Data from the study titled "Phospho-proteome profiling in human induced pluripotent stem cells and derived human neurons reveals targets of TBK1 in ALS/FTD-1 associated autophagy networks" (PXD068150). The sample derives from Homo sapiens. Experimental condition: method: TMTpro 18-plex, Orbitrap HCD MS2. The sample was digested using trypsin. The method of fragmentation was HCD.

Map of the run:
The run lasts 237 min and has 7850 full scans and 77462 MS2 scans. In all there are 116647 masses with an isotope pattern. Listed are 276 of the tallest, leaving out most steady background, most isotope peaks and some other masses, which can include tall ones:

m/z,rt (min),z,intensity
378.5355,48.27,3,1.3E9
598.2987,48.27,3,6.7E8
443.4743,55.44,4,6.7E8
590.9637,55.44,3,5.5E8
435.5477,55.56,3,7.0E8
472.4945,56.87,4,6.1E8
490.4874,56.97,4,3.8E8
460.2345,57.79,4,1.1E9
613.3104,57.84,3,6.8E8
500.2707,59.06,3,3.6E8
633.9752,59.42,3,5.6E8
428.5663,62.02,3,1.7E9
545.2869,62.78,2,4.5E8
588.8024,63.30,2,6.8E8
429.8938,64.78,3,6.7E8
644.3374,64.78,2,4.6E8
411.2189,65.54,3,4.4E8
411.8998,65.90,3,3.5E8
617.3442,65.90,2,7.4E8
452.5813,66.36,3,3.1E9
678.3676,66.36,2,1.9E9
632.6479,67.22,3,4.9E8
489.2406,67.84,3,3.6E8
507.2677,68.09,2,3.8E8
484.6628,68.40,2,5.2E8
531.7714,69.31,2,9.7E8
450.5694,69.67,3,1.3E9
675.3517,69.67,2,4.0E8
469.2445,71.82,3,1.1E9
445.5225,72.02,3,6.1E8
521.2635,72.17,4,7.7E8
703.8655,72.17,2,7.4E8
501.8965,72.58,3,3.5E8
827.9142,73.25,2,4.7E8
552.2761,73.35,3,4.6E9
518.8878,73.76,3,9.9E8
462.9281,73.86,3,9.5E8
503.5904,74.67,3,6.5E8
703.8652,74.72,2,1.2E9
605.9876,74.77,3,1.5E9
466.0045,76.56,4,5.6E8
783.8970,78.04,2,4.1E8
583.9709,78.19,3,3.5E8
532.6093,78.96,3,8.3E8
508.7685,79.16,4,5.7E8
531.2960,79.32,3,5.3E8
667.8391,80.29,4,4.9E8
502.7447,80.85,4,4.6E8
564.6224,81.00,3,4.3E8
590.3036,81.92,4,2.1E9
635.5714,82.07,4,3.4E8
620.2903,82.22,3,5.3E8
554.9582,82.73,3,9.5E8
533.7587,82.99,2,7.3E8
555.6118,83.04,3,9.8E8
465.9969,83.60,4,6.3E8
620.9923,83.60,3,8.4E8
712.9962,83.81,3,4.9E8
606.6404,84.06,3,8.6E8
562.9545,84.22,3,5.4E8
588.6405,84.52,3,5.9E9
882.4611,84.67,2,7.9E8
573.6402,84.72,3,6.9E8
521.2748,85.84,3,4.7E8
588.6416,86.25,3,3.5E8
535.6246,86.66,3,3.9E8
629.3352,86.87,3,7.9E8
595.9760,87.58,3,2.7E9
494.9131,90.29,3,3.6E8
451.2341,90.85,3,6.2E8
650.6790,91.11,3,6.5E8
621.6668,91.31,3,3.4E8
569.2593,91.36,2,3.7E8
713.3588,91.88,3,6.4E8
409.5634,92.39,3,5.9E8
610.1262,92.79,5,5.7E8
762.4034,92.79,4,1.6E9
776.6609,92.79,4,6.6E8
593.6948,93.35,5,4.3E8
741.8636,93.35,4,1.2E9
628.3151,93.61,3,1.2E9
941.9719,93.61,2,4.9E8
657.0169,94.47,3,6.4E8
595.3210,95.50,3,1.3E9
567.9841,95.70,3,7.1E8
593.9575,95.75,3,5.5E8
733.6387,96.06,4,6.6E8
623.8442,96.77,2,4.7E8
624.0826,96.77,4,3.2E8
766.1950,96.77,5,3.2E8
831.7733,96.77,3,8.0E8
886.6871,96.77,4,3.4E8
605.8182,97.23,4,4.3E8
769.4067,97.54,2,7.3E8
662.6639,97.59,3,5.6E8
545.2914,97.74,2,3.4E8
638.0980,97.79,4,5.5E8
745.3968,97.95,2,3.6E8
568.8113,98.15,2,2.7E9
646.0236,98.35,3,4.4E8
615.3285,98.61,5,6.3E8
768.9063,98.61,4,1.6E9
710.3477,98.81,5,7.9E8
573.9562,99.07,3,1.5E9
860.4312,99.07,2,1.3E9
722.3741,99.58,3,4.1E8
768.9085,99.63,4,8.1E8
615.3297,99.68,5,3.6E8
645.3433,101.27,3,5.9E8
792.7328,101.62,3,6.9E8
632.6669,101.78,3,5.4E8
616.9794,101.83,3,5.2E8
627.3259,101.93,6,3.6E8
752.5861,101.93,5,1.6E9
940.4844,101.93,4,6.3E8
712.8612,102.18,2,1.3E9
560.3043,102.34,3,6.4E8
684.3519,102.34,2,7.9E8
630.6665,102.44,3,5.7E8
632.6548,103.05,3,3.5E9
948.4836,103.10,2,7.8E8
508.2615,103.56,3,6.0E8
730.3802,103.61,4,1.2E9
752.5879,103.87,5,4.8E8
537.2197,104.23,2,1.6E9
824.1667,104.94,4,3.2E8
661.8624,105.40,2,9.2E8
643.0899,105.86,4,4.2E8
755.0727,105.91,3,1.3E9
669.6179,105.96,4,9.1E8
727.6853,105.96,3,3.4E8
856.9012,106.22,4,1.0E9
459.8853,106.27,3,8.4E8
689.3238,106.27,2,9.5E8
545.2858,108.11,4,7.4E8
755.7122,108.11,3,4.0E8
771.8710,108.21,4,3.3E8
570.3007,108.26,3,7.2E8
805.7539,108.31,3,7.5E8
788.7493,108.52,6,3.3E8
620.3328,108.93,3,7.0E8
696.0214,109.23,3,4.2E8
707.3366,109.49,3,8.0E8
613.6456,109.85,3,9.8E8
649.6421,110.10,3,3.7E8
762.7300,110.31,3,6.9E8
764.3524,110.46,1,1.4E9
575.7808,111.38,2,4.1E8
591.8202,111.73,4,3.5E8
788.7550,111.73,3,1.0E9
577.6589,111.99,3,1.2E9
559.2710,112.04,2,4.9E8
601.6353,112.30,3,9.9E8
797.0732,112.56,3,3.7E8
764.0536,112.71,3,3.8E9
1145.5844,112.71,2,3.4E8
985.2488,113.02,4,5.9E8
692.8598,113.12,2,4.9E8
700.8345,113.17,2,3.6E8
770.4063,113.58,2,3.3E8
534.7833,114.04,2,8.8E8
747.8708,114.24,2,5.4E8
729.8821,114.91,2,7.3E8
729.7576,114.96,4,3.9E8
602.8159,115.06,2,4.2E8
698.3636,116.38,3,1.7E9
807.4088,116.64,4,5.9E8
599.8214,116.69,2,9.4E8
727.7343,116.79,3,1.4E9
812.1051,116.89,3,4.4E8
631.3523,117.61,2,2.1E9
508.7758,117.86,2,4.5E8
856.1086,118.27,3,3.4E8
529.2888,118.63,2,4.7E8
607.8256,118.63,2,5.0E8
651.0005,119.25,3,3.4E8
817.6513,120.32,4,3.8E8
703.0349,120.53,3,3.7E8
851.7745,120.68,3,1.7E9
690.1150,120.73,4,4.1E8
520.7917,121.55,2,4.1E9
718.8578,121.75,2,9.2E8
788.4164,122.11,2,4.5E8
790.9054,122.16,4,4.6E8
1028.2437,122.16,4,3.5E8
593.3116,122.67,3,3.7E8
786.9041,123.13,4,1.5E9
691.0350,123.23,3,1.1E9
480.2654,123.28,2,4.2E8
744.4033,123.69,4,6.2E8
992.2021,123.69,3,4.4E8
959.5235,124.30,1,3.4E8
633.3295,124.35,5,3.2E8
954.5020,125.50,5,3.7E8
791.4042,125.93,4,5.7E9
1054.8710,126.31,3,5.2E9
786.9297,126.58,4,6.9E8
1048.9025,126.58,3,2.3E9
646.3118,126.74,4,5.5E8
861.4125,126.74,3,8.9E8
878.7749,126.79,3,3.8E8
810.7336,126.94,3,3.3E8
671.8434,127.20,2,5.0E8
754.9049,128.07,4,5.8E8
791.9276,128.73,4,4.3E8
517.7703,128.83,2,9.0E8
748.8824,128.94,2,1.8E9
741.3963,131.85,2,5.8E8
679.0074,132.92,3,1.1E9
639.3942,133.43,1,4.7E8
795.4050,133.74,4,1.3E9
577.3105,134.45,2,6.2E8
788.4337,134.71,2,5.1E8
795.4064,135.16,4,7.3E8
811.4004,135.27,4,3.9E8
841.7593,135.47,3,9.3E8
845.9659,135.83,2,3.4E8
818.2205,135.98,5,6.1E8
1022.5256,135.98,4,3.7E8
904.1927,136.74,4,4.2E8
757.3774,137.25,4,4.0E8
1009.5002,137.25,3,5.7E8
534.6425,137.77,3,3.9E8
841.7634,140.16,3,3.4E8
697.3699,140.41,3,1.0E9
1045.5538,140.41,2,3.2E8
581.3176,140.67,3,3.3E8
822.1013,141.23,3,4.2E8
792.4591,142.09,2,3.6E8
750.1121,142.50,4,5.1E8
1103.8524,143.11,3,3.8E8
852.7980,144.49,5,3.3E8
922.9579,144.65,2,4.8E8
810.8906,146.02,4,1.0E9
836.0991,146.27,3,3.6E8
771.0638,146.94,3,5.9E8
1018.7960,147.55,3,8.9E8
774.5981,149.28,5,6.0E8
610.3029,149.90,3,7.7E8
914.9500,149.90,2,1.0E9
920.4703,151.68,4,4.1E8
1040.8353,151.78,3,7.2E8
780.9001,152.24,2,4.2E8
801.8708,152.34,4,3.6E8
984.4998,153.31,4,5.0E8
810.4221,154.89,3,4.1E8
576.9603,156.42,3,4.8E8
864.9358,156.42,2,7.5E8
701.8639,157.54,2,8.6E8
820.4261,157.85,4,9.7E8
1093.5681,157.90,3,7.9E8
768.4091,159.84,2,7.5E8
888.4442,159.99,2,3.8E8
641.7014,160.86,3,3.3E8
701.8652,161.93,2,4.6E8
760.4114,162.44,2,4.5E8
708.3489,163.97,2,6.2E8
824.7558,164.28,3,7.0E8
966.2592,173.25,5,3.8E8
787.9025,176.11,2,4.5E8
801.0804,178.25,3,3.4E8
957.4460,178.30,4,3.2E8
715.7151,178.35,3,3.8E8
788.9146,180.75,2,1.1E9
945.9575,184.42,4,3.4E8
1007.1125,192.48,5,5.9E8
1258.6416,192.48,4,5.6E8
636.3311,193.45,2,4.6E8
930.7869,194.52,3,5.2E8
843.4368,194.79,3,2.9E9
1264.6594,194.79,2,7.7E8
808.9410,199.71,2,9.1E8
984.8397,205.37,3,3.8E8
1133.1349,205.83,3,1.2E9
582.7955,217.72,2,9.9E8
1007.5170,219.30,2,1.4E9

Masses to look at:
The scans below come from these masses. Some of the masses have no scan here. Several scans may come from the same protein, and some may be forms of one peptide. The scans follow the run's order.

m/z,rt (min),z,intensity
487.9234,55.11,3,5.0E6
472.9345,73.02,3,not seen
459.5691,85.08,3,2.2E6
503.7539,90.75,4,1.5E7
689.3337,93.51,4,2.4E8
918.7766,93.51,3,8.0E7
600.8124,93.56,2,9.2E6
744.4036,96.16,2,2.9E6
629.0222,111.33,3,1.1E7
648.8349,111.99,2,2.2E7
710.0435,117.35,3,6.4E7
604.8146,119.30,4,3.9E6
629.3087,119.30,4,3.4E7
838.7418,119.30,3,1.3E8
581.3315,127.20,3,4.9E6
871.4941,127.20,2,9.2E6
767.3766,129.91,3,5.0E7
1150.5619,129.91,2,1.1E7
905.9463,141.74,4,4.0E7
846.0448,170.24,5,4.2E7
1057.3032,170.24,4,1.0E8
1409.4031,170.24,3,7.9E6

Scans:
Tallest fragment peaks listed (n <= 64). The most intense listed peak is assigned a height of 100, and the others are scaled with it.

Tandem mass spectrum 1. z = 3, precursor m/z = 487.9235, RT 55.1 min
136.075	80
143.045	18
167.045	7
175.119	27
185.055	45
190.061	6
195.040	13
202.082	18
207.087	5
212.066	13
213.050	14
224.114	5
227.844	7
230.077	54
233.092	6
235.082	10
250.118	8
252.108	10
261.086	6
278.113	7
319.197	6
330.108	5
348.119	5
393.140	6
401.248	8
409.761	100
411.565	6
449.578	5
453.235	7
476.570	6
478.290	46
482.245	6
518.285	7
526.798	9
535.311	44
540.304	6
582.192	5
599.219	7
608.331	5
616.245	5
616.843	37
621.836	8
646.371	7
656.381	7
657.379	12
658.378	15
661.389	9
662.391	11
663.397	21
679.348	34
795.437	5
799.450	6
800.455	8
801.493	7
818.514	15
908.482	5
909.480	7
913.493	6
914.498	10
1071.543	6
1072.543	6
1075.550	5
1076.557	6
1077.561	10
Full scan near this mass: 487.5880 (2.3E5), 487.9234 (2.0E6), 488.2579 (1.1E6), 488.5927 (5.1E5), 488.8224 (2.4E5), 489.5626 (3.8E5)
Assignment: DNYNHPNK(+304.21)R
Posterior probability: 98%
What each peak is: {"Y immonium": 136.075, "y1+": 175.119, "a2+": 202.082, "b2-H2O+": 212.066, "b2-NH3+": 213.050, "internal NH-CO": 224.114, "b2+": 230.077, "internal NY-CO": 250.118, "internal NH": 252.108, "internal NY": 278.113, "b3+": 393.140, "y4-NH3++": 401.248, "y4++": 409.761, "y7+++": 411.565, "y8+++": 449.578, "y5++": 478.290, "precursor-NH3+++": 482.245, "y6-NH3++": 526.798, "y6++": 535.311, "y7-NH3++": 608.331, "y7++": 616.843, "y4-NH3+": 801.493, "y4+": 818.514}

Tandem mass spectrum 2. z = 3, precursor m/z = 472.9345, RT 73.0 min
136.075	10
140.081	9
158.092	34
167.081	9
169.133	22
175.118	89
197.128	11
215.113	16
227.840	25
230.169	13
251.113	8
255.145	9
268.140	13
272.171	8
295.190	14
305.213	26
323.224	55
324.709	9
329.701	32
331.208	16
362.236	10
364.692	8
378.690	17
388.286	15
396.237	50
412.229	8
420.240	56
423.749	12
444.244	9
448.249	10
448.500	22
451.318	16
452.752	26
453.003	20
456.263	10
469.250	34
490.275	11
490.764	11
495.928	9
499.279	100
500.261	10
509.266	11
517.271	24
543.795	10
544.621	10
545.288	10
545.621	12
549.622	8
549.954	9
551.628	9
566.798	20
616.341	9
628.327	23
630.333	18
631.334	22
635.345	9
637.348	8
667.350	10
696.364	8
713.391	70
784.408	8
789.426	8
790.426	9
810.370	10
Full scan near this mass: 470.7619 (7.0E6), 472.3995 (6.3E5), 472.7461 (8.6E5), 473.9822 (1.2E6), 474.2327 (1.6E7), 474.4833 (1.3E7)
Assignment: (+304.21)-DQRPVGEVGR
Posterior probability: 99%
What each peak is: {"y1-NH3+": 158.092, "y1+": 175.118, "y2-NH3+": 215.113, "tag ion": 305.213, "y3+": 331.208, "b1+": 420.240, "y9-H2O++": 490.275, "y9-NH3++": 490.764, "y9++": 499.279, "y5+": 517.271, "b7++": 543.795, "y6+": 616.341, "y7-NH3+": 696.364, "y7+": 713.391}

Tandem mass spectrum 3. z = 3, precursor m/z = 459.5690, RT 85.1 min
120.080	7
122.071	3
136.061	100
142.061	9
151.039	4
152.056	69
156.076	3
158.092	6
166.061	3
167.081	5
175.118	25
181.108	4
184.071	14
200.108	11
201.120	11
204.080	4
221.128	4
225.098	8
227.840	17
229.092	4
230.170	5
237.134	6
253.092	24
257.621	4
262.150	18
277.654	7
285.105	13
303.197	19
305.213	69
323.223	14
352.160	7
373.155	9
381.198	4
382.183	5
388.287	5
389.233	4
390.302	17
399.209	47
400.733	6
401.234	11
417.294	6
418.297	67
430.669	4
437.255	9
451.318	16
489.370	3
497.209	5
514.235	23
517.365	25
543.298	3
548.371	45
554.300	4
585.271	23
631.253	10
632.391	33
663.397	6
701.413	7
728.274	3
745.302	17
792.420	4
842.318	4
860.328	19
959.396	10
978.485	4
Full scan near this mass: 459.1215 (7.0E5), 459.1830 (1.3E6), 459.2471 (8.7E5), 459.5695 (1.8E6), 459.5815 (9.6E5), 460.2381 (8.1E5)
Assignment: (+304.21)-LVDC(+57.02)ADHSR
Posterior probability: 99%
What each peak is: {"y1-NH3+": 158.092, "y1+": 175.118, "y3++": 200.108, "internal HS": 225.098, "internal DH": 253.092, "y4++": 257.621, "y2+": 262.150, "tag ion": 305.213, "y6++": 373.155, "y3-H2O+": 381.198, "y3-NH3+": 382.183, "a1+": 390.302, "y3+": 399.209, "b1+": 418.297, "y7++": 430.669, "a2+": 489.370, "y4-NH3+": 497.209, "y4+": 514.235, "b2+": 517.365, "y5+": 585.271, "b3+": 632.391, "y6-NH3+": 728.274, "y6+": 745.302, "b4+": 792.420, "y7-H2O+": 842.318, "y7+": 860.328, "y8+": 959.396, "b6+": 978.485}

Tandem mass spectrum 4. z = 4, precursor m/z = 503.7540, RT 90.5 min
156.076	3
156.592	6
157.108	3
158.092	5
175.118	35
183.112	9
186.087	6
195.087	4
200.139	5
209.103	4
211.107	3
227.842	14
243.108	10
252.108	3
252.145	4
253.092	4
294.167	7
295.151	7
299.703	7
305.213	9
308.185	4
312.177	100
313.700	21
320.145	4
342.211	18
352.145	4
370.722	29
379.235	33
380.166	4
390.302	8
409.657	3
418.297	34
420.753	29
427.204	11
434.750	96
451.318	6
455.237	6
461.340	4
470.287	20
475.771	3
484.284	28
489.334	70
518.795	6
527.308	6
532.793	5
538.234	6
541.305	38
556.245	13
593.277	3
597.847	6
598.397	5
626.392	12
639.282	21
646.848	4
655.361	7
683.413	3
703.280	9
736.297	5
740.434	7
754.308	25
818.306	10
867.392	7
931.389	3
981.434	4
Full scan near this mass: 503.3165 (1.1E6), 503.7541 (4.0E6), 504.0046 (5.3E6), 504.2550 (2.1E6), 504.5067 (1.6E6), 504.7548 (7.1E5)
Assignment: (+304.21)-LAHGGQVNLDM(+15.99)EDHR
Posterior probability: 99%
What each peak is: {"y2++": 156.592, "y1-H2O+": 157.108, "y1-NH3+": 158.092, "y1+": 175.118, "y4+++": 186.087, "internal HG": 195.087, "internal AH": 209.103, "internal GGQ": 243.108, "internal HGG": 252.108, "internal DH": 253.092, "y2-H2O+": 294.167, "y2-NH3+": 295.151, "tag ion": 305.213, "y2+": 312.177, "b3++": 313.700, "y5-CH4SO++": 320.145, "b4++": 342.211, "y5++": 352.145, "b5++": 370.722, "internal HGGQ": 380.166, "a1+": 390.302, "y6++": 409.657, "b1+": 418.297, "y3+": 427.204, "b6++": 434.750, "a2+": 461.340, "b7-NH3++": 475.771, "b7++": 484.284, "b2+": 489.334, "b8-NH3++": 532.793, "y4-H2O+": 538.234, "b8++": 541.305, "y4+": 556.245, "b9++": 597.847, "a3+": 598.397, "b3+": 626.392, "y5-CH4SO+": 639.282, "b10-NH3++": 646.848, "b10++": 655.361, "b4+": 683.413, "y5+": 703.280, "b5+": 740.434, "y6-CH4SO+": 754.308, "y6+": 818.306, "y7-CH4SO+": 867.392, "y7+": 931.389, "y8-CH4SO+": 981.434}

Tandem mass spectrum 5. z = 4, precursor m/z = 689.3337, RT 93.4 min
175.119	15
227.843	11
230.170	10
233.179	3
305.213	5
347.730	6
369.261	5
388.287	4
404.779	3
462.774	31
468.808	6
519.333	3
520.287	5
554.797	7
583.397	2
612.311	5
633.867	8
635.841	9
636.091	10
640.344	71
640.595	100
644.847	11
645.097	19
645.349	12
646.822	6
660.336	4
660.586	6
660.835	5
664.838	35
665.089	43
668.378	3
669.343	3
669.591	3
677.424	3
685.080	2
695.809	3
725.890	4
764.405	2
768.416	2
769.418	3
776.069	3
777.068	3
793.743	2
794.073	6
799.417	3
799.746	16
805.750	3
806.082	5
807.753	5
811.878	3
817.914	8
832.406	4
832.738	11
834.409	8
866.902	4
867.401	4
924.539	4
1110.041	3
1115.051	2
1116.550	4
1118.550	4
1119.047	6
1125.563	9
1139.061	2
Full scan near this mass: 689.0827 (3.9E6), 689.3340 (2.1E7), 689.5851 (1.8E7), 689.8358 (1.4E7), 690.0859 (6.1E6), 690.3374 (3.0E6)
Assignment: (+304.21)-K(+304.21)AQTNDS(+79.97)DS(+79.97)DTESK(+304.21)R
Posterior probability: 99%
What each peak is: {"y1+": 175.119, "tag ion": 305.213, "y3++": 347.730, "b1++": 369.261, "b2++": 404.779, "y5++": 462.774, "b3++": 468.808, "b4++": 519.333, "y6++": 520.287, "y7-H3PO4++": 554.797, "y8-H3PO4++": 612.311, "b6++": 633.867, "precursor-H3PO4++++": 664.838, "precursor-H3PO4++++ iso1": 665.089, "b7-H3PO4++": 668.378, "y3-NH3+": 677.424, "precursor-NH3++++": 685.080, "y9-H3PO4++": 695.809, "b8-H3PO4++": 725.890, "b10-H3PO4++": 866.902, "b10-H3PO4++ iso1": 867.401, "y5+": 924.539}

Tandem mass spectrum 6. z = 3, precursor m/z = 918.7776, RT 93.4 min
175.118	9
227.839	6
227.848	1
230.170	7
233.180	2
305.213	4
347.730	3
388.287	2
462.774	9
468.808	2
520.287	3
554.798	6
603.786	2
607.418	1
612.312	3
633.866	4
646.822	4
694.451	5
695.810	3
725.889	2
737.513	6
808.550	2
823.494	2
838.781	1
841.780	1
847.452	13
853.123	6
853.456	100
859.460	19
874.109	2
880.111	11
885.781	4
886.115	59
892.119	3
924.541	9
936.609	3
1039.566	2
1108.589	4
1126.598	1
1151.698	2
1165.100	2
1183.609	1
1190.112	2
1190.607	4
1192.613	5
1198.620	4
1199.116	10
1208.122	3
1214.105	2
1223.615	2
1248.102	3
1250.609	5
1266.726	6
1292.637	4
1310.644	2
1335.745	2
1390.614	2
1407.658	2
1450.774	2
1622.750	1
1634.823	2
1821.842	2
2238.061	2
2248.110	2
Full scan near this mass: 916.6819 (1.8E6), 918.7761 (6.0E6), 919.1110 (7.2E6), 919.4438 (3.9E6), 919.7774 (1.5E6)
The same neutral mass as scan 5, at another charge and at about the same time. Shared peaks include that scan's b3++, b6++, y1+, y3++, y5+, y5++ and y6++.
Assignment: (+304.21)-K(+304.21)AQTNDS(+79.97)DS(+79.97)DTESK(+304.21)R
Posterior probability: 99%
What each peak is: {"y1+": 175.118, "tag ion": 305.213, "y3++": 347.730, "y5++": 462.774, "b3++": 468.808, "y6++": 520.287, "y7-H3PO4++": 554.798, "y7++": 603.786, "y2+": 607.418, "y8-H3PO4++": 612.312, "b6++": 633.866, "y3+": 694.451, "y9-H3PO4++": 695.810, "b8-H3PO4++": 725.889, "b1+": 737.513, "b2+": 808.550, "y4+": 823.494, "precursor-H3PO4+++": 886.115, "y5+": 924.541, "b3+": 936.609, "y6+": 1039.566, "y7-H3PO4+": 1108.589, "b5+": 1151.698, "y8-H3PO4+": 1223.615, "b6+": 1266.726, "b7-H3PO4+": 1335.745, "y9-H3PO4+": 1390.614, "b8-H3PO4+": 1450.774}

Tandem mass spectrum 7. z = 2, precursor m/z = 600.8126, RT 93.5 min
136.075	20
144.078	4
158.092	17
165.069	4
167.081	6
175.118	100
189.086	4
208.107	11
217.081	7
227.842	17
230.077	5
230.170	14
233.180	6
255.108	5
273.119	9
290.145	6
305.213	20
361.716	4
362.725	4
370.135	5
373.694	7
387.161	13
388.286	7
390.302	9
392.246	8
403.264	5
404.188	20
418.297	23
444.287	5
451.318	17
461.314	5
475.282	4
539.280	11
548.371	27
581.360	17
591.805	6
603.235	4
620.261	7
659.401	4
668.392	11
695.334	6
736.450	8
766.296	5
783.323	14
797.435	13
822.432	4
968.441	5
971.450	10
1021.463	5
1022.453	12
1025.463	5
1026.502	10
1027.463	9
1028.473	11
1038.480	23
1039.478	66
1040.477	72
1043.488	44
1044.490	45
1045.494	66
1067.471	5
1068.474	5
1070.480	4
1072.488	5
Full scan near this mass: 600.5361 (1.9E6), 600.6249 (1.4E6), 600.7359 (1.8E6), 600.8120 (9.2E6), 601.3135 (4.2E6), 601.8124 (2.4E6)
Assignment: (+304.21)-LYSENDR
Posterior probability: 99%
What each peak is: {"Y immonium": 136.075, "y1-NH3+": 158.092, "y1+": 175.118, "y2-NH3+": 273.119, "y2+": 290.145, "tag ion": 305.213, "y3-NH3+": 387.161, "a1+": 390.302, "y3+": 404.188, "b1+": 418.297, "b2+": 581.360, "precursor-H2O++": 591.805, "y5-NH3+": 603.235, "y5+": 620.261, "b3+": 668.392, "y6-NH3+": 766.296, "y6+": 783.323, "b4+": 797.435, "b6+": 1026.502}

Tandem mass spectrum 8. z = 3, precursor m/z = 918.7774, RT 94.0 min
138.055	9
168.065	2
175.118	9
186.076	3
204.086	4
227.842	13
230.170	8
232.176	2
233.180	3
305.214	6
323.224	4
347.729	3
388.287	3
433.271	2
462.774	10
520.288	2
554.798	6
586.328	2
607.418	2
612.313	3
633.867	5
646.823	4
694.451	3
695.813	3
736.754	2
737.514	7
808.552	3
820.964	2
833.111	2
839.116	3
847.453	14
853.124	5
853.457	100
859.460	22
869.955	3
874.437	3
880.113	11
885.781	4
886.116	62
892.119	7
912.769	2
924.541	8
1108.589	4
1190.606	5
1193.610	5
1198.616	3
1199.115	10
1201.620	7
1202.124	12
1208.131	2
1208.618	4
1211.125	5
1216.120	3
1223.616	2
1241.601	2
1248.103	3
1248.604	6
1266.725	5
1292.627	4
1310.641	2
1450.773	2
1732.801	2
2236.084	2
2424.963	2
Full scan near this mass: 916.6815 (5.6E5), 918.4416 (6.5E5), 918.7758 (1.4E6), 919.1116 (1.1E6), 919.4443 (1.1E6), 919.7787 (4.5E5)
Same precursor as scan 6. Shared peaks include scan 6's b6++, y1+, y2+, y3+, y3++, y5+, y5++ and y6++.
Assignment: (+304.21)-K(+304.21)AQTNDS(+79.97)DS(+79.97)DTESK(+304.21)R
Posterior probability: 99%
What each peak is: {"y1+": 175.118, "tag ion": 305.214, "y3++": 347.729, "y5++": 462.774, "y6++": 520.288, "y7-H3PO4++": 554.798, "y2+": 607.418, "y8-H3PO4++": 612.313, "b6++": 633.867, "y3+": 694.451, "y9-H3PO4++": 695.813, "b1+": 737.514, "b2+": 808.552, "precursor-H3PO4+++": 886.116, "precursor-H2O+++": 912.769, "y5+": 924.541, "y7-H3PO4+": 1108.589, "y8-H3PO4+": 1223.616, "b6+": 1266.725, "b8-H3PO4+": 1450.773, "b10-H3PO4+": 1732.801}

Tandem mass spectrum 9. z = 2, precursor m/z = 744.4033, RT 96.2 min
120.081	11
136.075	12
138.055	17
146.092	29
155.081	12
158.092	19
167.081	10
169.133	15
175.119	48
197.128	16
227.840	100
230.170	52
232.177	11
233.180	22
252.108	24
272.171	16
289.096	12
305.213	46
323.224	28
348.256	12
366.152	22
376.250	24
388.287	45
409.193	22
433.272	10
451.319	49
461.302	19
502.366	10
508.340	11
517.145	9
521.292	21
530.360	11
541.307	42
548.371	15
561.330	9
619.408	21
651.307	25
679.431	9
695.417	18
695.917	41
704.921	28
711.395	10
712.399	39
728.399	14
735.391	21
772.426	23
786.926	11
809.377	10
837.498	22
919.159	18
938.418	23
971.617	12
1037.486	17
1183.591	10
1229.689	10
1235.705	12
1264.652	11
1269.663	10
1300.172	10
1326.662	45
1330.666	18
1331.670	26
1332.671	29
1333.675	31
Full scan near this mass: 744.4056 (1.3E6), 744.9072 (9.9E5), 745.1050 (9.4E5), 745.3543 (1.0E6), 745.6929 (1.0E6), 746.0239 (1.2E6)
Assignment: (+304.21)-AC(+57.02)DSAEVK(+304.21)
Posterior probability: 99%
What each peak is: {"tag ion": 305.213, "a1+": 348.256, "b1+": 376.250, "y1+": 451.319, "b3+": 651.307, "y3+": 679.431, "precursor-H2O++": 735.391, "b5+": 809.377, "y5+": 837.498, "b6+": 938.418, "b7+": 1037.486}

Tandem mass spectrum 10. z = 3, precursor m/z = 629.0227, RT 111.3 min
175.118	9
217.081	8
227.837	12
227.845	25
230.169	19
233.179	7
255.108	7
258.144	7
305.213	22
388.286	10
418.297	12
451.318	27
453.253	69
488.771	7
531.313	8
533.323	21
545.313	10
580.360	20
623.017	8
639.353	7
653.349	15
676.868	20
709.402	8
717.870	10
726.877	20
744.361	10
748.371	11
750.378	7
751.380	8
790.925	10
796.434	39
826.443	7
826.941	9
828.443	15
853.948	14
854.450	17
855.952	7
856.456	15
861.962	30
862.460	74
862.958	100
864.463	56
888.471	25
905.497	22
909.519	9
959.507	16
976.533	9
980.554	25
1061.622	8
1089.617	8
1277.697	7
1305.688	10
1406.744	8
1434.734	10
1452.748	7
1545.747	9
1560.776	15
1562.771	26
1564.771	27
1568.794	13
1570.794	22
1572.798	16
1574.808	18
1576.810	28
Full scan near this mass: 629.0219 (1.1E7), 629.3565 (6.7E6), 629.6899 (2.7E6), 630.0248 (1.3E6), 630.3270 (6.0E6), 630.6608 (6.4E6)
Assignment: (+304.21)-IDRTDAISEEK(+304.21)
Posterior probability: 99%
What each peak is: {"tag ion": 305.213, "b1+": 418.297, "y1+": 451.318, "b5++": 453.253, "b6++": 488.771, "b2+": 533.323, "b7++": 545.313, "y2+": 580.360, "precursor-H2O+++": 623.017, "b9++": 653.349, "y9++": 676.868, "y3+": 709.402, "b10++": 717.870, "y4+": 796.434, "b5-NH3+": 888.471, "b5+": 905.497, "y5+": 909.519, "b6-NH3+": 959.507, "b6+": 976.533, "y6+": 980.554, "a7+": 1061.622, "b7+": 1089.617, "a9+": 1277.697, "b9+": 1305.688, "a10+": 1406.744, "b10+": 1434.734}

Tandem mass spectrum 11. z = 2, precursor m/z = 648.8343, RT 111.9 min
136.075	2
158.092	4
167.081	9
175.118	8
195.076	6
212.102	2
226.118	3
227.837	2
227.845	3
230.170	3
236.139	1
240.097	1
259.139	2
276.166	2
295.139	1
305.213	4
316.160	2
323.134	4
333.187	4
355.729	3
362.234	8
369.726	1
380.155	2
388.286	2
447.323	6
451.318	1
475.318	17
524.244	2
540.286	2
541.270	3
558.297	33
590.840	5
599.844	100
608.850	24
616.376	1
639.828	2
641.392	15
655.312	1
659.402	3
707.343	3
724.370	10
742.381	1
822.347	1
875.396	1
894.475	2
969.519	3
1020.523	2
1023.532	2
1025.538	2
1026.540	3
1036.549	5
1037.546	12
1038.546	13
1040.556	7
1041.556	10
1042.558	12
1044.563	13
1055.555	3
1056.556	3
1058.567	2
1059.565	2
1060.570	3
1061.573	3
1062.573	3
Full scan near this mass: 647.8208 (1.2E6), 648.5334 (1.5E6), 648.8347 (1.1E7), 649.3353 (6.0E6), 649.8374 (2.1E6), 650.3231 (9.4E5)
Assignment: (+304.21)-GLPS(+79.97)PQGTR
Posterior probability: 99%
What each peak is: {"y1-NH3+": 158.092, "y1+": 175.118, "internal PQ": 226.118, "y2-NH3+": 259.139, "y2+": 276.166, "tag ion": 305.213, "y3-NH3+": 316.160, "y3+": 333.187, "b1+": 362.234, "a2+": 447.323, "b2+": 475.318, "y5-H2O+": 540.286, "y5-NH3+": 541.270, "y5+": 558.297, "precursor-H3PO4++": 599.844, "precursor-H2O++": 639.828, "b4-H3PO4+": 641.392, "y7-H3PO4+": 724.370, "y7+": 822.347}

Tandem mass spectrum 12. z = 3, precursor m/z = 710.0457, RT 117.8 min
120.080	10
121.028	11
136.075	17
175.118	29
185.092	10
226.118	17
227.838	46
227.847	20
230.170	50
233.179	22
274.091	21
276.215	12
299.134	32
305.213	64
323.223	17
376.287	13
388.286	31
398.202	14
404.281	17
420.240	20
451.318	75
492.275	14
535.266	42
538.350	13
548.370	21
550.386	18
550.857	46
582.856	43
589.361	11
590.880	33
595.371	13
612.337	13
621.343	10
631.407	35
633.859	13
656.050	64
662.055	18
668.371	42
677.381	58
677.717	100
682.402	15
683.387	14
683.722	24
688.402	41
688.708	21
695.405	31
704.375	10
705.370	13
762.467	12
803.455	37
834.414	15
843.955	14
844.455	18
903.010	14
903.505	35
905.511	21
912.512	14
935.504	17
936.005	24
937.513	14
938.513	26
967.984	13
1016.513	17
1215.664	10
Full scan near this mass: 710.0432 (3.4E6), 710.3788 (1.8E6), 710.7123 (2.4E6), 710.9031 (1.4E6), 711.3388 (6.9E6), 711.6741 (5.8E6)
Assignment: (+304.21)-DDGLEK(+304.21)S(+79.97)PM(+15.99)K(+304.21)
Posterior probability: 75%
What each peak is: {"tag ion": 305.213, "b1+": 420.240, "y1+": 451.318, "b2+": 535.266, "y3-CH4SO+": 631.407, "b6++": 633.859, "b7-H3PO4++": 668.371, "precursor-H3PO4+++": 677.381, "precursor-H3PO4+++ iso1": 677.717, "precursor-CH4SO+++": 688.708, "y3+": 695.405, "b4+": 705.370, "b5+": 834.414}

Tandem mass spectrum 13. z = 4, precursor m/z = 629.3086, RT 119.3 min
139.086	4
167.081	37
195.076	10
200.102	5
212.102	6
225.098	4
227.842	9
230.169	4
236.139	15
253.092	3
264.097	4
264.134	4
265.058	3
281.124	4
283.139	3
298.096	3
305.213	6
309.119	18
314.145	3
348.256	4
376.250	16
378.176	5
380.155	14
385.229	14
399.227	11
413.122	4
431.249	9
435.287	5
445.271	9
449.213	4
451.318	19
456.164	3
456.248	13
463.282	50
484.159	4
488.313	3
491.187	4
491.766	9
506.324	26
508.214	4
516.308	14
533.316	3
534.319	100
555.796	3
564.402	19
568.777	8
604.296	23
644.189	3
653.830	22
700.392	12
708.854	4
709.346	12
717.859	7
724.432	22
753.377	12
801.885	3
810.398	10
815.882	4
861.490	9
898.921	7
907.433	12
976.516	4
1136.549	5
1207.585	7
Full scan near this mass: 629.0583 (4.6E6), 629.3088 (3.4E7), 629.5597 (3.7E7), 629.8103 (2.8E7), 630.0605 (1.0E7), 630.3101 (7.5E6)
Assignment: (+304.21)-ASAPS(+79.97)PNAQVAC(+57.02)DHC(+57.02)LK(+304.21)
Posterior probability: 99%
What each peak is: {"internal AQ": 200.102, "internal PN": 212.102, "internal DH-CO": 225.098, "internal DH": 253.092, "internal PS(+79.97)": 265.058, "internal PNA": 283.139, "internal HC(+57.02)": 298.096, "tag ion": 305.213, "internal NAQ": 314.145, "a1+": 348.256, "b1+": 376.250, "internal C(+57.02)DH": 413.122, "y4++": 431.249, "a2+": 435.287, "b2-H2O+": 445.271, "y1+": 451.318, "b2+": 463.282, "internal AC(+57.02)DH": 484.159, "a3+": 506.324, "b3-H2O+": 516.308, "b3+": 534.319, "y2+": 564.402, "y6++": 568.777, "y7++": 604.296, "y8++": 653.830, "b5-H3PO4+": 700.392, "y9-H2O++": 708.854, "y9-NH3++": 709.346, "y9++": 717.859, "y3+": 724.432, "y10++": 753.377, "y11-NH3++": 801.885, "y11++": 810.398, "y4+": 861.490, "y5+": 976.516, "y6+": 1136.549, "y7+": 1207.585}

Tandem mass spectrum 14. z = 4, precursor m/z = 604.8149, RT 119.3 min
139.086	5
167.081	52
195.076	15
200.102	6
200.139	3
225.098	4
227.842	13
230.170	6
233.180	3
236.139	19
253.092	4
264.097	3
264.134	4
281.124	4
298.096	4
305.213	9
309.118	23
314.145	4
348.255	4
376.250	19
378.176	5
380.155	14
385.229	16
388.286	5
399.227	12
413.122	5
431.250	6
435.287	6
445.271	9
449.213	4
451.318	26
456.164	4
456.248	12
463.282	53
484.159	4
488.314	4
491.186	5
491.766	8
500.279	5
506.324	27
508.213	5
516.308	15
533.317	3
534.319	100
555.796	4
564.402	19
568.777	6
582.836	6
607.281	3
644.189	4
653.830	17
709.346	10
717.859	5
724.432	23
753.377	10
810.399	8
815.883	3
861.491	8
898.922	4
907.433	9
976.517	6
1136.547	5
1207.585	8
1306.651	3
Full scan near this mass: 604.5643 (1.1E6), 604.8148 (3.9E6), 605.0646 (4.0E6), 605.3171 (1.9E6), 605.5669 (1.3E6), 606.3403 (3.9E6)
Against scan 13, the neutral mass is about 97.97 Da lighter. Shared peaks include that scan's y5+, y6+, y6++, y7+, y8++, y9++, y10++ and y11++.
Assignment: (+304.21)-ASAPS(-18.01)PNAQVAC(+57.02)DHC(+57.02)LK(+304.21)
Posterior probability: 85%
What each peak is: {"internal PS(-18.01)-CO": 139.086, "internal PS(-18.01)": 167.081, "internal AQ": 200.102, "internal DH-CO": 225.098, "internal DH": 253.092, "internal PS(-18.01)P": 264.134, "internal S(-18.01)PN": 281.124, "internal HC(+57.02)": 298.096, "tag ion": 305.213, "internal NAQ": 314.145, "a1+": 348.255, "b1+": 376.250, "internal PS(-18.01)PN": 378.176, "internal C(+57.02)DH": 413.122, "y4++": 431.250, "a2+": 435.287, "b2-H2O+": 445.271, "internal PS(-18.01)PNA": 449.213, "y1+": 451.318, "b2+": 463.282, "internal AC(+57.02)DH": 484.159, "a3+": 506.324, "b3-H2O+": 516.308, "b3+": 534.319, "y2+": 564.402, "y6++": 568.777, "y8++": 653.830, "y9-NH3++": 709.346, "y9++": 717.859, "y3+": 724.432, "y10++": 753.377, "y11++": 810.399, "y4+": 861.491, "y5+": 976.517, "y6+": 1136.547, "y7+": 1207.585, "y8+": 1306.651}

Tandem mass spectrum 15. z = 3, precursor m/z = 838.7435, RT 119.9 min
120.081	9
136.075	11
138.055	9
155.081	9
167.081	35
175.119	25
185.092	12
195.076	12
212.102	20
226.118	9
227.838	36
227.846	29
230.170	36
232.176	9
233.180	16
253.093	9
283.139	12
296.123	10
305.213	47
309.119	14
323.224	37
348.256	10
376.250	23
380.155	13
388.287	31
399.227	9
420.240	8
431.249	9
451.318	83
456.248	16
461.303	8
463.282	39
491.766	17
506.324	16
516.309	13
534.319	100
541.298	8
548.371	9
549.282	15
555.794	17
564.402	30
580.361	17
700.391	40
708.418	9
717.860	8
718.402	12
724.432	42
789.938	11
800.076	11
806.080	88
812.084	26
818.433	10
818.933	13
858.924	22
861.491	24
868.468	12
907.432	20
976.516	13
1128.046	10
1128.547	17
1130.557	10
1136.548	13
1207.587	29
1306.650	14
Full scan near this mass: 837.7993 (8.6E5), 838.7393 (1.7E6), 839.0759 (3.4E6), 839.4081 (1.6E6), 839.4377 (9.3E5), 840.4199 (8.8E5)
Same neutral mass as scan 13, in a different charge state. Shared peaks include scan 13's y2+, y3+, y4+, y4++, y5+, y6+, y7+ and y9++.
Assignment: (+304.21)-ASAPS(+79.97)PNAQVAC(+57.02)DHC(+57.02)LK(+304.21)
Posterior probability: 99%
What each peak is: {"internal PN": 212.102, "internal DH": 253.093, "internal PNA": 283.139, "tag ion": 305.213, "a1+": 348.256, "b1+": 376.250, "y4++": 431.249, "y1+": 451.318, "b2+": 463.282, "a3+": 506.324, "b3-H2O+": 516.309, "b3+": 534.319, "y2+": 564.402, "b5-H3PO4+": 700.391, "y9++": 717.860, "y3+": 724.432, "precursor-H3PO4+++": 806.080, "y12++": 858.924, "y4+": 861.491, "y5+": 976.516, "y6+": 1136.548, "y7+": 1207.587, "y8+": 1306.650}

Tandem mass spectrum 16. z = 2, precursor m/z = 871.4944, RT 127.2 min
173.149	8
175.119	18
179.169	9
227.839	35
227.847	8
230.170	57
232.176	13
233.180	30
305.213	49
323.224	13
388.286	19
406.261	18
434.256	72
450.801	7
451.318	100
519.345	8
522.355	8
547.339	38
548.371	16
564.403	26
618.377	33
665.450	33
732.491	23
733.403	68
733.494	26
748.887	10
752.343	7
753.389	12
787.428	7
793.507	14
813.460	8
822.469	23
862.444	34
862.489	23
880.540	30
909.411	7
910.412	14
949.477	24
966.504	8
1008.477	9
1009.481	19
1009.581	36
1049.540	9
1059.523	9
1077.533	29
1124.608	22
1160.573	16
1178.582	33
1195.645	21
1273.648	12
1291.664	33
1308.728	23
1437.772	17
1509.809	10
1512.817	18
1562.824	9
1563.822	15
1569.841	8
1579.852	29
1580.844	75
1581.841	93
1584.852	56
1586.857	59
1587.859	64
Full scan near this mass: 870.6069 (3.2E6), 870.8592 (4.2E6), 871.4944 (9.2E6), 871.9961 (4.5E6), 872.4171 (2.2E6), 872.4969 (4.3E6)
Assignment: (+304.21)-ELADESQTLK(+304.21)
Posterior probability: 99%
What each peak is: {"tag ion": 305.213, "a1+": 406.261, "b1+": 434.256, "y1+": 451.318, "a2+": 519.345, "b2+": 547.339, "y2+": 564.403, "b3+": 618.377, "y3+": 665.450, "b4+": 733.403, "y4+": 793.507, "b5+": 862.444, "precursor-H2O++": 862.489, "y5+": 880.540, "b6+": 949.477, "y6+": 1009.581, "a7+": 1049.540, "b7-H2O+": 1059.523, "b7+": 1077.533, "y7+": 1124.608, "b8-H2O+": 1160.573, "b8+": 1178.582, "y8+": 1195.645, "b9-H2O+": 1273.648, "b9+": 1291.664, "y9+": 1308.728}

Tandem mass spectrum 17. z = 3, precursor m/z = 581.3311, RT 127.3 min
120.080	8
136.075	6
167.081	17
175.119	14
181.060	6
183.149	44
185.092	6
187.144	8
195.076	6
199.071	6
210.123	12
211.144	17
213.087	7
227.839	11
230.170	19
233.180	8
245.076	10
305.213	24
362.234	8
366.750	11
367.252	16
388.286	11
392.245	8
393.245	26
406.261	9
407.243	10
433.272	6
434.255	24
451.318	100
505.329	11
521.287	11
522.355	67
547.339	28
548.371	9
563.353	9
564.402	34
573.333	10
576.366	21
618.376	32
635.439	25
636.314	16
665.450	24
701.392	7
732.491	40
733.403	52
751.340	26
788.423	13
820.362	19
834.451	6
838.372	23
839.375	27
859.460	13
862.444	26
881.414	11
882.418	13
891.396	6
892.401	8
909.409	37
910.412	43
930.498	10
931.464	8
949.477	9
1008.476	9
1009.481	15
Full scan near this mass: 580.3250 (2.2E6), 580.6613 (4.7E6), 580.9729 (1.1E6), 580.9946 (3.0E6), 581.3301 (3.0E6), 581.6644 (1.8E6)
Same neutral mass as scan 16, in a different charge state and at about the same time. Shared peaks include scan 16's b2+, b3+, b4+, b5+, b6+, y1+, y2+ and y3+.
Assignment: (+304.21)-ELADESQTLK(+304.21)
Posterior probability: 99%
What each peak is: {"tag ion": 305.213, "a1+": 406.261, "b1+": 434.255, "y1+": 451.318, "b2+": 547.339, "y2+": 564.402, "b3+": 618.376, "y3+": 665.450, "b4+": 733.403, "a5+": 834.451, "b5+": 862.444, "b6-H2O+": 931.464, "b6+": 949.477}

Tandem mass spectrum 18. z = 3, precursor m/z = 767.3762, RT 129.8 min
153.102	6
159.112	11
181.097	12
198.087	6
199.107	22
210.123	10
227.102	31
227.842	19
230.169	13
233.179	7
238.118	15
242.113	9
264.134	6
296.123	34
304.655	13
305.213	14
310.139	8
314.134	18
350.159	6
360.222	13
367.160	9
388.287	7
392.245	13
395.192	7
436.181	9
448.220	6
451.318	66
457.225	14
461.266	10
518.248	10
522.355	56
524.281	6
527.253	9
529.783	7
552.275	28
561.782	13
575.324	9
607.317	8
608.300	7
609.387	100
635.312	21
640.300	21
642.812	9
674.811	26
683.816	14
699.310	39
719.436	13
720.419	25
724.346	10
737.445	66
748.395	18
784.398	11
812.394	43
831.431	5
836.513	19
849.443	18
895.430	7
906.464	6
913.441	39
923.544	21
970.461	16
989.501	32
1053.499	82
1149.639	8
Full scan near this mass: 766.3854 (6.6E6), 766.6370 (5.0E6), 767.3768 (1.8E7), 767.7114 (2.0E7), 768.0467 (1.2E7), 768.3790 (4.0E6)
Assignment: (+304.21)-SC(+57.02)M(+15.99)LTGT(+79.97)PESVQSAK(+304.21)
Posterior probability: 99%
What each peak is: {"internal PE-CO": 199.107, "internal PE": 227.102, "internal PES-H2O": 296.123, "tag ion": 305.213, "internal PES": 314.134, "y4-H2O++": 360.222, "b1+": 392.245, "y1+": 451.318, "y2+": 522.355, "a2+": 524.281, "b2+": 552.275, "y8++": 575.324, "y3+": 609.387, "b3-CH4SO+": 635.312, "b3+": 699.310, "y4-H2O+": 719.436, "y4-NH3+": 720.419, "y4+": 737.445, "b4-CH4SO+": 748.395, "a4+": 784.398, "b4+": 812.394, "y5+": 836.513, "b5-CH4SO+": 849.443, "b5-H2O+": 895.430, "b6-CH4SO+": 906.464, "b5+": 913.441, "y6+": 923.544, "b6+": 970.461, "b7-H3PO4+": 1053.499, "y8+": 1149.639}

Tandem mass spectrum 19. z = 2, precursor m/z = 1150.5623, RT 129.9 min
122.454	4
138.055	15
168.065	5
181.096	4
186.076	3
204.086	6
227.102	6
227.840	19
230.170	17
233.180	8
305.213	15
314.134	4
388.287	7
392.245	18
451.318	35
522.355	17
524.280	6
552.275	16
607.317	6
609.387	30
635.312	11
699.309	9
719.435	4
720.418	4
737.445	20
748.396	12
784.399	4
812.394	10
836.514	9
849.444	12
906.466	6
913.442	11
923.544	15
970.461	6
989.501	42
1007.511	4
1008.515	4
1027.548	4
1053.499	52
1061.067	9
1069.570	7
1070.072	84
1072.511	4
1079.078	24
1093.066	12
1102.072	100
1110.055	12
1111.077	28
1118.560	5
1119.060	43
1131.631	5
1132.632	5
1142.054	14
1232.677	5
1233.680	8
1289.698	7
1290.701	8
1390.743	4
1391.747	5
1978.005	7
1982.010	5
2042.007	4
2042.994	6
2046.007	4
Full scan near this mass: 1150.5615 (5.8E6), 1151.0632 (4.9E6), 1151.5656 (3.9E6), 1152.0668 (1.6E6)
The same neutral mass as scan 18, at another charge and at about the same time. Shared peaks include that scan's b5+, b6+, y1+, y2+, y3+, y4+, y5+ and y6+.
Assignment: (+304.21)-SC(+57.02)M(+15.99)LTGT(+79.97)PESVQSAK(+304.21)
Posterior probability: 99%
What each peak is: {"tag ion": 305.213, "internal PES": 314.134, "b1+": 392.245, "y1+": 451.318, "y2+": 522.355, "a2+": 524.280, "b2+": 552.275, "y3+": 609.387, "b3-CH4SO+": 635.312, "b3+": 699.309, "y4-H2O+": 719.435, "y4-NH3+": 720.418, "y4+": 737.445, "b4-CH4SO+": 748.396, "a4+": 784.399, "b4+": 812.394, "y5+": 836.514, "b5-CH4SO+": 849.444, "b6-CH4SO+": 906.466, "b5+": 913.442, "y6+": 923.544, "b6+": 970.461, "b7-H3PO4+": 1053.499, "precursor-CH4SO++": 1118.560, "y8-H2O+": 1131.631, "y8-H2O+ iso1": 1132.632, "precursor-NH3++": 1142.054, "y9-H3PO4+": 1232.677, "y10-H3PO4+": 1289.698, "y10-H3PO4+ iso1": 1290.701, "y11-H3PO4+": 1390.743, "y11-H3PO4+ iso1": 1391.747}

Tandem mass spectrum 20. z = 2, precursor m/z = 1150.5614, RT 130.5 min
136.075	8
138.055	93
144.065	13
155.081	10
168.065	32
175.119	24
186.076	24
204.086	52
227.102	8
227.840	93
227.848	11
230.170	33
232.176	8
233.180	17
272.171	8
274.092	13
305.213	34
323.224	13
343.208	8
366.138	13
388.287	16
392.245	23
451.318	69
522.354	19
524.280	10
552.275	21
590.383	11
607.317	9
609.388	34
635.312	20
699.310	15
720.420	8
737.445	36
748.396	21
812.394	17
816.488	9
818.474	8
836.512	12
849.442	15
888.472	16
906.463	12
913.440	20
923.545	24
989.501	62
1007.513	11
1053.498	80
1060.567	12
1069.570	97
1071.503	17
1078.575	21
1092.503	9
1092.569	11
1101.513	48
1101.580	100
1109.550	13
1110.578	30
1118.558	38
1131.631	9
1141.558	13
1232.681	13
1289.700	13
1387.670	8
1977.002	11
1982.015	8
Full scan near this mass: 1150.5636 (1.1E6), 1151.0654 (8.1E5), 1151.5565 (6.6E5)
Same neutral mass as scan 18, in a different charge state. Recurring here: scan 18's b4+, b5+, y1+, y2+, y3+, y4+, y5+ and y6+.
Assignment: (+304.21)-SC(+57.02)M(+15.99)LTGT(+79.97)PESVQSAK(+304.21)
Posterior probability: 65%
Runners-up: (+304.21)-SC(+57.02)M(+15.99)LTGTPES(+79.97)VQSAK(+304.21) - 35%
What each peak is (best match): {"tag ion": 305.213, "b1+": 392.245, "y1+": 451.318, "y2+": 522.354, "a2+": 524.280, "b2+": 552.275, "y3+": 609.388, "b3-CH4SO+": 635.312, "b3+": 699.310, "y4-NH3+": 720.420, "y4+": 737.445, "b4-CH4SO+": 748.396, "b4+": 812.394, "y5+": 836.512, "b5-CH4SO+": 849.442, "b6-CH4SO+": 906.463, "b5+": 913.440, "y6+": 923.545, "b7-H3PO4+": 1053.498, "precursor-CH4SO++": 1118.558, "y8-H2O+": 1131.631, "precursor-H2O++": 1141.558, "y9-H3PO4+": 1232.681, "y10-H3PO4+": 1289.700, "y10+": 1387.670}

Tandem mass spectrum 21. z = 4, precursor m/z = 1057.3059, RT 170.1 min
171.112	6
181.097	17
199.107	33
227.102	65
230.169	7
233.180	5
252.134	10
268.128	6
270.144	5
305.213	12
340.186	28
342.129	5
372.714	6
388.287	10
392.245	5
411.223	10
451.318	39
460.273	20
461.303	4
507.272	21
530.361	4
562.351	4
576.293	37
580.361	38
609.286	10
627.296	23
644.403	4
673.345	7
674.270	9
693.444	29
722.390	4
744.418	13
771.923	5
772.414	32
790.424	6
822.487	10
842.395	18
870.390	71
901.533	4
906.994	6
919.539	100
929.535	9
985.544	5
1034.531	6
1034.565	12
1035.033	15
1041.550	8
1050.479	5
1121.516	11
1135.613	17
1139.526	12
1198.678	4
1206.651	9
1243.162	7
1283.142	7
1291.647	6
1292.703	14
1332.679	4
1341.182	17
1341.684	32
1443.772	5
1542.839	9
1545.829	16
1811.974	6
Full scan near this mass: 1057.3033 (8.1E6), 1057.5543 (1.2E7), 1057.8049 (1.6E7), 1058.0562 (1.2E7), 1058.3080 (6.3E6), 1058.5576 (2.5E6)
Assignment: (+304.21)-SDS(+79.97)PVPTAPTSGGPK(+304.21)PSTASAVPELATDPELEK(+304.21)
Posterior probability: 99%
What each peak is: {"internal AV": 171.112, "internal PT-H2O": 181.097, "internal PT": 199.107, "internal PE": 227.102, "internal PTA-H2O": 252.134, "internal PTA": 270.144, "tag ion": 305.213, "internal PEL": 340.186, "internal DPE": 342.129, "b1+": 392.245, "internal PELA": 411.223, "y1+": 451.318, "y5++": 460.273, "b2+": 507.272, "internal PK(+304.21)": 530.361, "y2-H2O+": 562.351, "b3-H3PO4+": 576.293, "y2+": 580.361, "internal PELATD": 627.296, "internal GGPK(+304.21)": 644.403, "b4-H3PO4+": 673.345, "b3+": 674.270, "y3+": 693.444, "b5-H3PO4+": 772.414, "y4+": 822.487, "a5+": 842.395, "b5+": 870.390, "y5-H2O+": 901.533, "y5+": 919.539, "b15-H3PO4++": 985.544, "b15++": 1034.531, "y6+": 1034.565, "b15++ iso1": 1035.033, "b8-H3PO4+": 1041.550, "b7-H2O+": 1050.479, "b8-H2O+": 1121.516, "y7+": 1135.613, "b8+": 1139.526, "y8+": 1206.651, "b21-NH3++": 1283.142, "b21++": 1291.647, "b22-NH3++": 1332.679, "b22++": 1341.182, "b22++ iso1": 1341.684, "y11+": 1545.829}

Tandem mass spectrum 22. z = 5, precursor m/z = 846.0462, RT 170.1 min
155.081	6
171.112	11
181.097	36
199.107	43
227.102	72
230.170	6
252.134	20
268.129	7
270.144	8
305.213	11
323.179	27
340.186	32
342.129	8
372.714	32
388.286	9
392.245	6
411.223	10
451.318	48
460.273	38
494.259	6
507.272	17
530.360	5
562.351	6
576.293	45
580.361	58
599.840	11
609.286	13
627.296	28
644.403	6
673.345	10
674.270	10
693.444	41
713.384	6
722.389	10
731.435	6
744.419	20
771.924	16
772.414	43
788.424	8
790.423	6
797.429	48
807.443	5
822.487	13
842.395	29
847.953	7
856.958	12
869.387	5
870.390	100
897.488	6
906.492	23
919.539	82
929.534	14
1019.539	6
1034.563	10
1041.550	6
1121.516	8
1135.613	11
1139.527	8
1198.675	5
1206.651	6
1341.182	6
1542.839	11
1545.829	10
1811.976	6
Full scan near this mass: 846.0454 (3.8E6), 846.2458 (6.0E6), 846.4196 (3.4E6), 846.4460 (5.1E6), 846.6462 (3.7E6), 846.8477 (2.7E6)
Same neutral mass as scan 21, at another charge and at about the same time. The peaks in common include scan 21's y3+, y4+, y5+, y5++, y6+, y7+, y8+ and y11+.
Assignment: (+304.21)-SDS(+79.97)PVPTAPTSGGPK(+304.21)PSTASAVPELATDPELEK(+304.21)
Posterior probability: 90%
What each peak is: {"internal GP": 155.081, "internal AV": 171.112, "internal PT-H2O": 181.097, "internal PT": 199.107, "internal PE": 227.102, "internal PTA-H2O": 252.134, "internal PTA": 270.144, "tag ion": 305.213, "internal PEL": 340.186, "internal DPE": 342.129, "b1+": 392.245, "internal PELA": 411.223, "y1+": 451.318, "y5++": 460.273, "b2+": 507.272, "internal PK(+304.21)": 530.360, "y2-H2O+": 562.351, "b3-H3PO4+": 576.293, "y2+": 580.361, "internal PELATD": 627.296, "internal GGPK(+304.21)": 644.403, "b4-H3PO4+": 673.345, "b3+": 674.270, "y3+": 693.444, "b5-H3PO4+": 772.414, "y4+": 822.487, "a5+": 842.395, "b5+": 870.390, "y5+": 919.539, "y6+": 1034.563, "b8-H3PO4+": 1041.550, "b8-H2O+": 1121.516, "y7+": 1135.613, "b8+": 1139.527, "y8+": 1206.651, "b22++": 1341.182, "y11+": 1545.829}

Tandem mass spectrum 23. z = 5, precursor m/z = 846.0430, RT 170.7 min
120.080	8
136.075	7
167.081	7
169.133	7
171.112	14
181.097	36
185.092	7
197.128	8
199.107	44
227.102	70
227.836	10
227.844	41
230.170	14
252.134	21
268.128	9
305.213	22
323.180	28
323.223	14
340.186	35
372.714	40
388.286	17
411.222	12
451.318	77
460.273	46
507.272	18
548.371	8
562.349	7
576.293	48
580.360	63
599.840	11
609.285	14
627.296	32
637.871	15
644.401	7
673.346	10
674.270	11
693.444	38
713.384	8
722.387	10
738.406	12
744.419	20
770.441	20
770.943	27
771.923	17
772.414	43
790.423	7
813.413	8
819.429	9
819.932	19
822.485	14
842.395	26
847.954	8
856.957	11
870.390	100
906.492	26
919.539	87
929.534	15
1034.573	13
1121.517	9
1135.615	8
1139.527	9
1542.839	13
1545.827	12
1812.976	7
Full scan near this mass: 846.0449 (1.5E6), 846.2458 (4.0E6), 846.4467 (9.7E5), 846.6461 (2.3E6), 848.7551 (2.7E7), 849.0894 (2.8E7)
Same neutral mass as scan 21, at another charge. The peaks in common include that scan's y2+, y3+, y4+, y5+, y5++, y6+, y7+ and y11+.
Assignment: (+304.21)-SDS(+79.97)PVPTAPTSGGPK(+304.21)PSTASAVPELATDPELEK(+304.21)
Posterior probability: 90%
What each peak is: {"internal PS-H2O": 167.081, "internal PV-CO": 169.133, "internal AV": 171.112, "internal PT-H2O": 181.097, "internal PS": 185.092, "internal PV": 197.128, "internal PT": 199.107, "internal PE": 227.102, "tag ion": 305.213, "internal PEL": 340.186, "internal PELA": 411.222, "y1+": 451.318, "y5++": 460.273, "b2+": 507.272, "y2-H2O+": 562.349, "b3-H3PO4+": 576.293, "y2+": 580.360, "internal PELATD": 627.296, "internal GGPK(+304.21)": 644.401, "b4-H3PO4+": 673.346, "b3+": 674.270, "y3+": 693.444, "b5-H3PO4+": 772.414, "y4+": 822.485, "a5+": 842.395, "b5+": 870.390, "y5+": 919.539, "y6+": 1034.573, "b8-H2O+": 1121.517, "y7+": 1135.615, "b8+": 1139.527, "y11+": 1545.827}

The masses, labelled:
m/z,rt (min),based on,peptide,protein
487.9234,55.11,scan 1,DNYNHPNK(+304.21)R,CHD2
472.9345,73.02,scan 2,(+304.21)-DQRPVGEVGR,ALPK3
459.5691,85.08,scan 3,(+304.21)-LVDC(+57.02)ADHSR,SAR1A
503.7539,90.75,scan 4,(+304.21)-LAHGGQVNLDM(+15.99)EDHR,NSFL1C
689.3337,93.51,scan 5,(+304.21)-K(+304.21)AQTNDS(+79.97)DS(+79.97)DTESK(+304.21)R,CHD2
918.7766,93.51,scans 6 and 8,(+304.21)-K(+304.21)AQTNDS(+79.97)DS(+79.97)DTESK(+304.21)R,CHD2
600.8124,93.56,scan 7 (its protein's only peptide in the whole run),(+304.21)-LYSENDR,CCDC77 (rests on one peptide)
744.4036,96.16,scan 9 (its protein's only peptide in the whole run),(+304.21)-AC(+57.02)DSAEVK(+304.21),HMGCR (rests on one peptide)
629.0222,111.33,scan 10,(+304.21)-IDRTDAISEEK(+304.21),SAR1A
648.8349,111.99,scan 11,(+304.21)-GLPS(+79.97)PQGTR,ALPK3
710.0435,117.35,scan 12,(+304.21)-DDGLEK(+304.21)S(+79.97)PM(+15.99)K(+304.21) (uncertain),"CHD2, if the peptide is right"
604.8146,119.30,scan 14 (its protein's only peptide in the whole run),(+304.21)-ASAPS(-18.01)PNAQVAC(+57.02)DHC(+57.02)LK(+304.21),TRIM25 (rests on one peptide)
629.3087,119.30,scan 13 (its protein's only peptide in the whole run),(+304.21)-ASAPS(+79.97)PNAQVAC(+57.02)DHC(+57.02)LK(+304.21),TRIM25 (rests on one peptide)
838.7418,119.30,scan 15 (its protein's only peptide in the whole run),(+304.21)-ASAPS(+79.97)PNAQVAC(+57.02)DHC(+57.02)LK(+304.21),TRIM25 (rests on one peptide)
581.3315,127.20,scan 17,(+304.21)-ELADESQTLK(+304.21),NSFL1C
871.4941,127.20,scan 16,(+304.21)-ELADESQTLK(+304.21),NSFL1C
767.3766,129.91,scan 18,(+304.21)-SC(+57.02)M(+15.99)LTGT(+79.97)PESVQSAK(+304.21),FUBP1
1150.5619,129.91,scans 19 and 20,(+304.21)-SC(+57.02)M(+15.99)LTGT(+79.97)PESVQSAK(+304.21),FUBP1
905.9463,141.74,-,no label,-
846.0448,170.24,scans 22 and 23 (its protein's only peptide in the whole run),(+304.21)-SDS(+79.97)PVPTAPTSGGPK(+304.21)PSTASAVPELATDPELEK(+304.21),METTL3 (rests on one peptide)
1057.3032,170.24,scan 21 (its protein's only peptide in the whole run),(+304.21)-SDS(+79.97)PVPTAPTSGGPK(+304.21)PSTASAVPELATDPELEK(+304.21),METTL3 (rests on one peptide)
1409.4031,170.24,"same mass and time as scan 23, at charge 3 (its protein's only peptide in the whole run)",(+304.21)-SDS(+79.97)PVPTAPTSGGPK(+304.21)PSTASAVPELATDPELEK(+304.21),METTL3 (rests on one peptide)

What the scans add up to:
- Scans 1, 5, 6 and 8: 2 peptides of Chromodomain-helicase-DNA-binding protein 2 (CHD2, O14647). These scans cover residues 1079-1093 and 1622-1630 of its 1828 residues. Scan 12 may belong here too.
- Scans 2 and 11: 2 peptides of Alpha-protein kinase 3 (ALPK3, Q96L96). These scans cover residues 1312-1321 and 1660-1668 of its 1705 residues.
- Scans 3 and 10: 2 peptides of Small COPII coat GTPase SAR1A (SAR1A, Q9NR31). These scans cover residues 99-107 and 136-146 of its 198 residues.
- Scans 4, 16 and 17: 2 peptides of NSFL1 cofactor p47 (NSFL1C, Q9UNZ2). These scans cover residues 225-239 and 347-356 of its 370 residues.